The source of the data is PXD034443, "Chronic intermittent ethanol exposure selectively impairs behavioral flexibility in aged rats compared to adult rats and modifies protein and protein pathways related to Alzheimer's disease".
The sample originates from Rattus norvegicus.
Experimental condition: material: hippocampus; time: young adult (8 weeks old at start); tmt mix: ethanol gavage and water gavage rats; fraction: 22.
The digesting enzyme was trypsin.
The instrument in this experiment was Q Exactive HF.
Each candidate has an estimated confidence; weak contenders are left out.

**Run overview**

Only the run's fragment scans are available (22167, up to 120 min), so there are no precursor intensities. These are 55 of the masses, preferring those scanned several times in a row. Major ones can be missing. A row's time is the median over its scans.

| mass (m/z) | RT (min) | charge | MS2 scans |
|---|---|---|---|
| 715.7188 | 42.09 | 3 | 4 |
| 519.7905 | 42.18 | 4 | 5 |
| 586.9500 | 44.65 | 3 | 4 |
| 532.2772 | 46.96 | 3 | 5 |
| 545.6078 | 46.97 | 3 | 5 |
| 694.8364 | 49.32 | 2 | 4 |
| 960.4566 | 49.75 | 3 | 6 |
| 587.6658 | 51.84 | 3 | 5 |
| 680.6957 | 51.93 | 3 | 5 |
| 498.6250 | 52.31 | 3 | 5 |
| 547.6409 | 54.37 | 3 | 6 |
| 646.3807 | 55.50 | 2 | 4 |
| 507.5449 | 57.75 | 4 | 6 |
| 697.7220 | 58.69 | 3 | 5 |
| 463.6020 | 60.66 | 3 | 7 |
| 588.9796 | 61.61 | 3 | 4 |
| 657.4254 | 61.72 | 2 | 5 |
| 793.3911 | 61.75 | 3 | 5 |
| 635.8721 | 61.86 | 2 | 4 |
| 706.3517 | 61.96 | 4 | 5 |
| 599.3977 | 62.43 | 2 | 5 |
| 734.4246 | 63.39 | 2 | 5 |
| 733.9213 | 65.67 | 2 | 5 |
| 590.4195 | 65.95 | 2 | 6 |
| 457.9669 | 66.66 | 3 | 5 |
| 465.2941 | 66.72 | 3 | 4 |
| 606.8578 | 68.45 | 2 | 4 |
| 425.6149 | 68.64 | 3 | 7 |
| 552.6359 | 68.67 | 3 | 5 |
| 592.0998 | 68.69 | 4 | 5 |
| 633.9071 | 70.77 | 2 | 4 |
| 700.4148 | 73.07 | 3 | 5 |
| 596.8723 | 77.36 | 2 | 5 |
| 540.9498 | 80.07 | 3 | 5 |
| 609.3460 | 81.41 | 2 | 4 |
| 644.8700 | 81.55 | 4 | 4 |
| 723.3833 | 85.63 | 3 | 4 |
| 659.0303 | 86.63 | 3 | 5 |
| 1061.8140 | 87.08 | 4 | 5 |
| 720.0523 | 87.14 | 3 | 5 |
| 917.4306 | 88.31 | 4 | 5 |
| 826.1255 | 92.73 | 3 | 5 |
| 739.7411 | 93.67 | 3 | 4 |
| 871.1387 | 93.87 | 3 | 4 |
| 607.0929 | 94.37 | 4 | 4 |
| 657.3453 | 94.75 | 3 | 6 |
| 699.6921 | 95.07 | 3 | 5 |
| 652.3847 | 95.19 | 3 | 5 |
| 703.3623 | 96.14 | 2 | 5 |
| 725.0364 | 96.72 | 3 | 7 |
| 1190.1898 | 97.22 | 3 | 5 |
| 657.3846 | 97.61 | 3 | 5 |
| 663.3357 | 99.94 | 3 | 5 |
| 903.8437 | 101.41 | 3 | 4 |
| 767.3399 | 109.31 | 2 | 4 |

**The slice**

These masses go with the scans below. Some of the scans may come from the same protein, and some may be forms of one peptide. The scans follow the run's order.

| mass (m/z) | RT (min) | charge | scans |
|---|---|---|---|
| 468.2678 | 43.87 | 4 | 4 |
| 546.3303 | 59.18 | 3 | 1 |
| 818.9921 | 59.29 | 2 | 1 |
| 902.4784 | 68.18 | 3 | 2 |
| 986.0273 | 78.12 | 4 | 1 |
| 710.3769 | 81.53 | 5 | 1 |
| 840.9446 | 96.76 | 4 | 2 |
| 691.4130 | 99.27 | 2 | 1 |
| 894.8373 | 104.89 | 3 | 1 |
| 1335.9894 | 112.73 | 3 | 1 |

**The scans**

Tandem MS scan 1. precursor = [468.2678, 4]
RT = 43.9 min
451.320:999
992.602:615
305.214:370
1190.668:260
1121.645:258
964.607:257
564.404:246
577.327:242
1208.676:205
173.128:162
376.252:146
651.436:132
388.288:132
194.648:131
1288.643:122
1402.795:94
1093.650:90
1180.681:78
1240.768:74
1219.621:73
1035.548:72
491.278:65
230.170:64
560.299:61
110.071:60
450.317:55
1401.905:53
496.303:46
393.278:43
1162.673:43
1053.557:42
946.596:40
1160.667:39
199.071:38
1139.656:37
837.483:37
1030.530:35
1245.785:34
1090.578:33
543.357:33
Candidate: [+304.2071]-ADS[+79.9663]K[+304.2071]ESLK[+304.2071] 0.99
Source protein: Microtubule-associated protein 1A (Map1a, P34926)
Peak assignments:
451.320:999 (y1)
992.602:615 (b4-H3PO4)
305.214:370 (tag ion)
1190.668:260 (?)
1121.645:258 (b5-H3PO4)
964.607:257 (?)
564.404:246 (y2)
577.327:242 (?)
1208.676:205 (b6-H3PO4)
173.128:162 (?)
376.252:146 (b1)
651.436:132 (y3)
388.288:132 (?)
194.648:131 (?)
1288.643:122 (b6-H2O)
1402.795:94 (?)
1093.650:90 (?)
1180.681:78 (?)
1240.768:74 (?)
1219.621:73 (b5)
1035.548:72 (?)
491.278:65 (b2)
230.170:64 (?)
560.299:61 (b3-H3PO4)
110.071:60 (?)
450.317:55 (?)
1401.905:53 (?)
496.303:46 (?)
393.278:43 (?)
1162.673:43 (?)
1053.557:42 (?)
946.596:40 (?)
1160.667:39 (?)
199.071:38 (?)
1139.656:37 (?)
837.483:37 (?)
1030.530:35 (?)
1245.785:34 (?)
1090.578:33 (b4)
543.357:33 (?)

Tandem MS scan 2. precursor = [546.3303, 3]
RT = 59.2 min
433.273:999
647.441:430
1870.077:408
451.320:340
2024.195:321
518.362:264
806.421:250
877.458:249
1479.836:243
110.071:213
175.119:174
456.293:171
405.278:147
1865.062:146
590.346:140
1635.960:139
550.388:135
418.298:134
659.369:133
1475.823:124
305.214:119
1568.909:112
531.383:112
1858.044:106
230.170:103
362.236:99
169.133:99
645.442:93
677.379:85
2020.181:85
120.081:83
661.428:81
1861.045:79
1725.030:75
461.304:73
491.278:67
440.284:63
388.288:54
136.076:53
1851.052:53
Candidate: [+304.2071]-EGVSEALPVK[+304.2071] 0.98
Source protein: RCR-type E3 ubiquitin transferase (Mycbp2, A0A8I6A2N3)
Peak assignments:
433.273:999 (?)
647.441:430 (y3)
1870.077:408 (?)
451.320:340 (y1)
2024.195:321 (?)
518.362:264 (?)
806.421:250 (b5)
877.458:249 (b6)
1479.836:243 (?)
110.071:213 (?)
175.119:174 (?)
456.293:171 (?)
405.278:147 (?)
1865.062:146 (?)
590.346:140 (b3)
1635.960:139 (?)
550.388:135 (y2)
418.298:134 (?)
659.369:133 (b4-H2O)
1475.823:124 (?)
305.214:119 (tag ion)
1568.909:112 (?)
531.383:112 (?)
1858.044:106 (?)
230.170:103 (?)
362.236:99 (?)
169.133:99 (?)
645.442:93 (?)
677.379:85 (b4)
2020.181:85 (?)
120.081:83 (?)
661.428:81 (?)
1861.045:79 (?)
1725.030:75 (?)
461.304:73 (?)
491.278:67 (b2)
440.284:63 (?)
388.288:54 (?)
136.076:53 (?)
1851.052:53 (?)

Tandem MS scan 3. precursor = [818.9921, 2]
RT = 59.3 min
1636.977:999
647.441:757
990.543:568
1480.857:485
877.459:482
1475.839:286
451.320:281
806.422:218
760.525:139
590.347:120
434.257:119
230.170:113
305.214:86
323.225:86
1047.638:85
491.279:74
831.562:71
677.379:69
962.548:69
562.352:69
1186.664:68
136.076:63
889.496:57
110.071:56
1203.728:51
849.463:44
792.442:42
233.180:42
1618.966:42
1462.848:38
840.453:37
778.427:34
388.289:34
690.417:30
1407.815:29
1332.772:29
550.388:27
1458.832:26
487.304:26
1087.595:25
Same neutral mass as scan 2, at another charge and at about the same time. The peaks in common include scan 2's b2, b3, b4, b5, b6, y1, y2 and y3.
Candidate: [+304.2071]-EGVSEALPVK[+304.2071] 0.99
Source protein: RCR-type E3 ubiquitin transferase (Mycbp2, A0A8I6A2N3)
Peak assignments:
1636.977:999 (parent)
647.441:757 (y3)
990.543:568 (b7)
1480.857:485 (?)
877.459:482 (b6)
1475.839:286 (?)
451.320:281 (y1)
806.422:218 (b5)
760.525:139 (y4)
590.347:120 (b3)
434.257:119 (b1)
230.170:113 (?)
305.214:86 (tag ion)
323.225:86 (?)
1047.638:85 (y7)
491.279:74 (b2)
831.562:71 (y5)
677.379:69 (b4)
962.548:69 (a7)
562.352:69 (a3)
1186.664:68 (b9)
136.076:63 (?)
889.496:57 (?)
110.071:56 (?)
1203.728:51 (y9)
849.463:44 (a6)
792.442:42 (?)
233.180:42 (?)
1618.966:42 (?)
1462.848:38 (?)
840.453:37 (?)
778.427:34 (a5)
388.289:34 (?)
690.417:30 (?)
1407.815:29 (?)
1332.772:29 (?)
550.388:27 (y2)
1458.832:26 (?)
487.304:26 (?)
1087.595:25 (b8)

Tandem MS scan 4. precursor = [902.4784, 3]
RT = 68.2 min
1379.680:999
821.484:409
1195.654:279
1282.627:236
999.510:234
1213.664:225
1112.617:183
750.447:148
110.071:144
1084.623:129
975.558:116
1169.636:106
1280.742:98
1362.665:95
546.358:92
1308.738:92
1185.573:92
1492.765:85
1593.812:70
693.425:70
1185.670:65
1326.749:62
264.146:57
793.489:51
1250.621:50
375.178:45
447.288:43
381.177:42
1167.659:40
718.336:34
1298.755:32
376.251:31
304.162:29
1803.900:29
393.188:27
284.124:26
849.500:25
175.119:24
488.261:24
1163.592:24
Candidate: [+304.2071]-AAVFGAPGHTLPPGEPALGEVEER 0.99
Source protein: Microtubule-associated protein 1A (Map1a, P34926)
Peak assignments:
1379.680:999 (y13)
821.484:409 (b6)
1195.654:279 (b10-H2O)
1282.627:236 (y12)
999.510:234 (y9)
1213.664:225 (b10)
1112.617:183 (b9)
750.447:148 (b5)
110.071:144 (immonium H)
1084.623:129 (a9)
975.558:116 (b8)
1169.636:106 (?)
1280.742:98 (?)
1362.665:95 (y13-NH3)
546.358:92 (b3)
1308.738:92 (b11-H2O)
1185.573:92 (y11)
1492.765:85 (y14)
1593.812:70 (y15)
693.425:70 (b4)
1185.670:65 (a10)
1326.749:62 (b11)
264.146:57 (?)
793.489:51 (a6)
1250.621:50 (?)
375.178:45 (?)
447.288:43 (b2)
381.177:42 (int(PPGE))
1167.659:40 (?)
718.336:34 (y6)
1298.755:32 (a11)
376.251:31 (b1)
304.162:29 (y2)
1803.900:29 (?)
393.188:27 (int(PGHT))
284.124:26 (int(PGE))
849.500:25 (?)
175.119:24 (y1)
488.261:24 (?)
1163.592:24 (?)

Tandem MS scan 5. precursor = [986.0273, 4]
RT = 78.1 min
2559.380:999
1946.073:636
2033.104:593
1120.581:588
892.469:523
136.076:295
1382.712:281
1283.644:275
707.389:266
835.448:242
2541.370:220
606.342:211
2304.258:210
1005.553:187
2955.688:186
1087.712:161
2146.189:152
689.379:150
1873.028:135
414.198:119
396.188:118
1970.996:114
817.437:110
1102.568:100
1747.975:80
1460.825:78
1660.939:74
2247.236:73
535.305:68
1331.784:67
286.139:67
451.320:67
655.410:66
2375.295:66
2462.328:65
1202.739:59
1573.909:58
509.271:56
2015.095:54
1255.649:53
Candidate: [+304.2071]-TEATQGLDYVPSAGTISPTSSLEEDK[+304.2071]GFK[+304.2071] 0.99
Source protein: Microtubule-associated protein 1A (Map1a, P34926)
Peak assignments:
2559.380:999 (y19)
1946.073:636 (y12)
2033.104:593 (y13)
1120.581:588 (b8)
892.469:523 (b6)
136.076:295 (immonium Y)
1382.712:281 (b10)
1283.644:275 (b9)
707.389:266 (b4)
835.448:242 (b5)
2541.370:220 (y19-H2O)
606.342:211 (b3)
2304.258:210 (y16)
1005.553:187 (b7)
2955.688:186 (?)
1087.712:161 (y4)
2146.189:152 (y14)
689.379:150 (b4-H2O)
1873.028:135 (?)
414.198:119 (int(QGLD))
396.188:118 (?)
1970.996:114 (?)
817.437:110 (b5-H2O)
1102.568:100 (b8-H2O)
1747.975:80 (y10)
1460.825:78 (y7)
1660.939:74 (y9)
2247.236:73 (y15)
535.305:68 (b2)
1331.784:67 (y6)
286.139:67 (int(GLD))
451.320:67 (y1)
655.410:66 (y3)
2375.295:66 (y17)
2462.328:65 (y18)
1202.739:59 (y5)
1573.909:58 (y8)
509.271:56 (?)
2015.095:54 (y13-H2O)
1255.649:53 (a9)

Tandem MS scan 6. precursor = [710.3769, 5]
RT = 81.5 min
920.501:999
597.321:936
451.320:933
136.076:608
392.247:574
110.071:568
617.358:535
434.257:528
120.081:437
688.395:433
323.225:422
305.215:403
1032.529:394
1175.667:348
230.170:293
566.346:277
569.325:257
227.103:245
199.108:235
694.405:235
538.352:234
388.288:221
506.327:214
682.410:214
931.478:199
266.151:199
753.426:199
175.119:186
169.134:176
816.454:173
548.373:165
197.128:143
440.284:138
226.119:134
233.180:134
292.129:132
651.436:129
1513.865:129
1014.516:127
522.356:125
Candidate: [+304.2071]-SPQAQDTPVSIAGGQTGC[+57.0215]TIQLLPEQDK[+304.2071] 0.90
Source protein: a variant or close relative of Microtubule-associated protein 1A (Map1a, P34926)
Peak assignments:
920.501:999 (y5)
597.321:936 (?)
451.320:933 (y1)
136.076:608 (?)
392.247:574 (b1)
110.071:568 (?)
617.358:535 (b3)
434.257:528 (?)
120.081:437 (?)
688.395:433 (b4)
323.225:422 (?)
305.215:403 (tag ion)
1032.529:394 (b7)
1175.667:348 (?)
230.170:293 (?)
566.346:277 (y2)
569.325:257 (?)
227.103:245 (?)
199.108:235 (?)
694.405:235 (y3)
538.352:234 (?)
388.288:221 (?)
506.327:214 (?)
682.410:214 (?)
931.478:199 (b6)
266.151:199 (?)
753.426:199 (?)
175.119:186 (?)
169.134:176 (?)
816.454:173 (b5)
548.373:165 (?)
197.128:143 (?)
440.284:138 (?)
226.119:134 (?)
233.180:134 (?)
292.129:132 (?)
651.436:129 (?)
1513.865:129 (?)
1014.516:127 (b7-H2O)
522.356:125 (?)

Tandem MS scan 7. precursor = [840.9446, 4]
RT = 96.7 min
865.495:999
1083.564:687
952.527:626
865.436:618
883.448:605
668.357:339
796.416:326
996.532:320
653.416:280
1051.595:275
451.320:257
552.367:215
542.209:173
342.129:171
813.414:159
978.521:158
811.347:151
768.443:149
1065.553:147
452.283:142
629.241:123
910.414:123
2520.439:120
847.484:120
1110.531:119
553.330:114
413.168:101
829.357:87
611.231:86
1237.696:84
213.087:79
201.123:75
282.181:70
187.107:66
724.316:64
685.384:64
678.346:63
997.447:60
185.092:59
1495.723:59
Candidate: [+304.2071]-FTDQSLSPEDAESLSVLSVVSPDTTK[+304.2071] 0.99
Source protein: Microtubule-associated protein 1A (Map1a, P34926)
Peak assignments:
865.495:999 (y5)
1083.564:687 (b7)
952.527:626 (y6)
865.436:618 (b5-H2O)
883.448:605 (b5)
668.357:339 (b3)
796.416:326 (b4)
996.532:320 (b6)
653.416:280 (y3)
1051.595:275 (y7)
451.320:257 (y1)
552.367:215 (y2)
542.209:173 (int(PEDAE))
342.129:171 (int(PED))
813.414:159 (?)
978.521:158 (b6-H2O)
811.347:151 (?)
768.443:149 (y4)
1065.553:147 (b7-H2O)
452.283:142 (b1)
629.241:123 (int(PEDAES))
910.414:123 (?)
2520.439:120 (?)
847.484:120 (y5-H2O)
1110.531:119 (?)
553.330:114 (b2)
413.168:101 (int(PEDA))
829.357:87 (?)
611.231:86 (?)
1237.696:84 (y9)
213.087:79 (int(PD))
201.123:75 (int(SL))
282.181:70 (?)
187.107:66 (int(SV))
724.316:64 (?)
685.384:64 (?)
678.346:63 (?)
997.447:60 (?)
185.092:59 (int(SP))
1495.723:59 (b11)

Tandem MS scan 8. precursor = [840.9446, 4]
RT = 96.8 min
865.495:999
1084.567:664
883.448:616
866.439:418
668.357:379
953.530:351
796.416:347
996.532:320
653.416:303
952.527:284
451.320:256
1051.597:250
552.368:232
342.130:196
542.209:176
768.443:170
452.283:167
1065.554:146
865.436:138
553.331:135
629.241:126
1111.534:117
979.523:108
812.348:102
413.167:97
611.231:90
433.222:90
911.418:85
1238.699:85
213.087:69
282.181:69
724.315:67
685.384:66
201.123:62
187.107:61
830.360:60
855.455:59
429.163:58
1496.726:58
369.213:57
The same precursor as scan 7 and at about the same time. Shared peaks include that scan's b6, y1, y2, y3, y4, y5, y6 and y7.
Candidate: [+304.2071]-FTDQSLSPEDAESLSVLSVVSPDTTK[+304.2071] 0.99
Source protein: Microtubule-associated protein 1A (Map1a, P34926)
Peak assignments:
865.495:999 (y5)
1084.567:664 (?)
883.448:616 (b5)
866.439:418 (?)
668.357:379 (b3)
953.530:351 (?)
796.416:347 (b4)
996.532:320 (b6)
653.416:303 (y3)
952.527:284 (y6)
451.320:256 (y1)
1051.597:250 (y7)
552.368:232 (y2)
342.130:196 (int(PED))
542.209:176 (int(PEDAE))
768.443:170 (y4)
452.283:167 (b1)
1065.554:146 (b7-H2O)
865.436:138 (b5-H2O)
553.331:135 (b2)
629.241:126 (int(PEDAES))
1111.534:117 (?)
979.523:108 (?)
812.348:102 (?)
413.167:97 (int(PEDA))
611.231:90 (?)
433.222:90 (?)
911.418:85 (?)
1238.699:85 (?)
213.087:69 (int(PD))
282.181:69 (?)
724.315:67 (?)
685.384:66 (?)
201.123:62 (int(SL))
187.107:61 (int(SV))
830.360:60 (?)
855.455:59 (a5)
429.163:58 (int(SPED))
1496.726:58 (?)
369.213:57 (?)

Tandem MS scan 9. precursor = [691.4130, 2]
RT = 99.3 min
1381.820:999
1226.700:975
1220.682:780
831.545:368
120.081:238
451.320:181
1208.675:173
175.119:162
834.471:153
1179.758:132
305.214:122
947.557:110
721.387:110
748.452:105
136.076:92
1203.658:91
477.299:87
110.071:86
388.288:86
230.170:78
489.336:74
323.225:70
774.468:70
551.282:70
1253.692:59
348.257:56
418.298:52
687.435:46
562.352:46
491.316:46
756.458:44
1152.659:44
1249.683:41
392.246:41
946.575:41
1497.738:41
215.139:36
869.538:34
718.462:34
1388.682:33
Candidate: [+304.2071]-MDLGLLFLR 0.99
Source protein: Sema domain, immunoglobulin domain (Ig), short basic domain, secreted, (Semaphorin) 3E (Predicted) (Sema3e, A6K5F8)
Peak assignments:
1381.820:999 (parent)
1226.700:975 (?)
1220.682:780 (?)
831.545:368 (y7)
120.081:238 (immonium F)
451.320:181 (?)
1208.675:173 (?)
175.119:162 (y1)
834.471:153 (b5)
1179.758:132 (?)
305.214:122 (tag ion)
947.557:110 (b6)
721.387:110 (b4)
748.452:105 (?)
136.076:92 (?)
1203.658:91 (?)
477.299:87 (?)
110.071:86 (?)
388.288:86 (?)
230.170:78 (?)
489.336:74 (?)
323.225:70 (?)
774.468:70 (?)
551.282:70 (b2)
1253.692:59 (?)
348.257:56 (?)
418.298:52 (?)
687.435:46 (?)
562.352:46 (?)
491.316:46 (?)
756.458:44 (?)
1152.659:44 (?)
1249.683:41 (?)
392.246:41 (?)
946.575:41 (y8)
1497.738:41 (?)
215.139:36 (?)
869.538:34 (?)
718.462:34 (y6)
1388.682:33 (?)

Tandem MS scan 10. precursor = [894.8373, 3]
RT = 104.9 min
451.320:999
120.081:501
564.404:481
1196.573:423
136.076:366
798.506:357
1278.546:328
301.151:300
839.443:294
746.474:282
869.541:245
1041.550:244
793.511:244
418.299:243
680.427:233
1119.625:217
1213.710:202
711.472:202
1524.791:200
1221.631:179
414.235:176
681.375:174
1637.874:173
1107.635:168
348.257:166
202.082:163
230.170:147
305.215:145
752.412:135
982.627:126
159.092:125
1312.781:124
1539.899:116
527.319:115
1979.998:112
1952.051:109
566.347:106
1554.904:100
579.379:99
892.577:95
Candidate: SNVLLQGASQASSLGTSVLASFLK[+304.2071] 0.90
Source protein: Uncharacterized protein RGD1310509_predicted (Ccp110, A6I8I5)
Peak assignments:
451.320:999 (y1)
120.081:501 (immonium F)
564.404:481 (y2)
1196.573:423 (?)
136.076:366 (?)
798.506:357 (y4)
1278.546:328 (?)
301.151:300 (b3)
839.443:294 (?)
746.474:282 (?)
869.541:245 (y5)
1041.550:244 (?)
793.511:244 (?)
418.299:243 (?)
680.427:233 (?)
1119.625:217 (?)
1213.710:202 (?)
711.472:202 (y3)
1524.791:200 (?)
1221.631:179 (?)
414.235:176 (b4)
681.375:174 (?)
1637.874:173 (?)
1107.635:168 (?)
348.257:166 (?)
202.082:163 (b2)
230.170:147 (?)
305.215:145 (tag ion)
752.412:135 (?)
982.627:126 (y6)
159.092:125 (?)
1312.781:124 (?)
1539.899:116 (?)
527.319:115 (b5)
1979.998:112 (?)
1952.051:109 (?)
566.347:106 (?)
1554.904:100 (?)
579.379:99 (?)
892.577:95 (?)

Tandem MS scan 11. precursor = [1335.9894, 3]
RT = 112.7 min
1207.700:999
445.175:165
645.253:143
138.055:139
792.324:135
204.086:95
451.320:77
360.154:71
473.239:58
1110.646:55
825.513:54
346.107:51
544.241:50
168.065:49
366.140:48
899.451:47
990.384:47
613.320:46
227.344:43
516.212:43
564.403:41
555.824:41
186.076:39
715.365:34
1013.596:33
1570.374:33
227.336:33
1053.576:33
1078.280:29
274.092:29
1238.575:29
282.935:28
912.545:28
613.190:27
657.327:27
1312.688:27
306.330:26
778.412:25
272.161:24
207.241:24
Candidate: [+42.0106]-MDGVAEFSEYVSETVDVPSPFDLLEPPTSGGFLK[+304.2071] 0.90
Source protein: Microtubule-associated protein 1A (Map1a, P34926)
Peak assignments:
1207.700:999 (y9)
445.175:165 (b4)
645.253:143 (b6)
138.055:139 (?)
792.324:135 (b7)
204.086:95 (?)
451.320:77 (y1)
360.154:71 (int(PFD))
473.239:58 (int(PFDL))
1110.646:55 (y8)
825.513:54 (y5)
346.107:51 (b3)
544.241:50 (int(PSPFD))
168.065:49 (?)
366.140:48 (?)
899.451:47 (?)
990.384:47 (b9-H2O)
613.320:46 (?)
227.344:43 (?)
516.212:43 (b5)
564.403:41 (y2)
555.824:41 (y8²⁺)
186.076:39 (?)
715.365:34 (int(PFDLLE))
1013.596:33 (y7)
1570.374:33 (?)
227.336:33 (?)
1053.576:33 (y17²⁺)
1078.280:29 (?)
274.092:29 (?)
1238.575:29 (?)
282.935:28 (?)
912.545:28 (y6)
613.190:27 (?)
657.327:27 (int(PSPFDL))
1312.688:27 (?)
306.330:26 (?)
778.412:25 (?)
272.161:24 (?)
207.241:24 (?)

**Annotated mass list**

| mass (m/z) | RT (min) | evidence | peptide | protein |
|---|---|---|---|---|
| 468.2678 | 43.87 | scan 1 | [+304.2071]-ADS[+79.9663]K[+304.2071]ESLK[+304.2071] | Map1a |
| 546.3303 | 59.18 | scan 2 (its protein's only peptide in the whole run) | [+304.2071]-EGVSEALPVK[+304.2071] | Mycbp2 (rests on one peptide) |
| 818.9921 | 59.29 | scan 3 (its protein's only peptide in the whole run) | [+304.2071]-EGVSEALPVK[+304.2071] | Mycbp2 (rests on one peptide) |
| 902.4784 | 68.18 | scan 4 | [+304.2071]-AAVFGAPGHTLPPGEPALGEVEER | Map1a |
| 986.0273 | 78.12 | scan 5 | [+304.2071]-TEATQGLDYVPSAGTISPTSSLEEDK[+304.2071]GFK[+304.2071] | Map1a |
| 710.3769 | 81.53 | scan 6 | [+304.2071]-SPQAQDTPVSIAGGQTGC[+57.0215]TIQLLPEQDK[+304.2071] | a variant or close relative of Map1a |
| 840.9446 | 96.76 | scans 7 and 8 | [+304.2071]-FTDQSLSPEDAESLSVLSVVSPDTTK[+304.2071] | Map1a |
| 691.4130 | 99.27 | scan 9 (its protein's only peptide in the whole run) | [+304.2071]-MDLGLLFLR | Sema3e (rests on one peptide) |
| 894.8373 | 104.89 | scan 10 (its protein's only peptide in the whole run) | SNVLLQGASQASSLGTSVLASFLK[+304.2071] | Ccp110 (rests on one peptide) |
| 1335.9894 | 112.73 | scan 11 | [+42.0106]-MDGVAEFSEYVSETVDVPSPFDLLEPPTSGGFLK[+304.2071] | Map1a |

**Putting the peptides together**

- Scans 1, 4, 5, 6, 7, 8 and 11: 6 peptides of Microtubule-associated protein 1A (Map1a, P34926) or of its close relatives.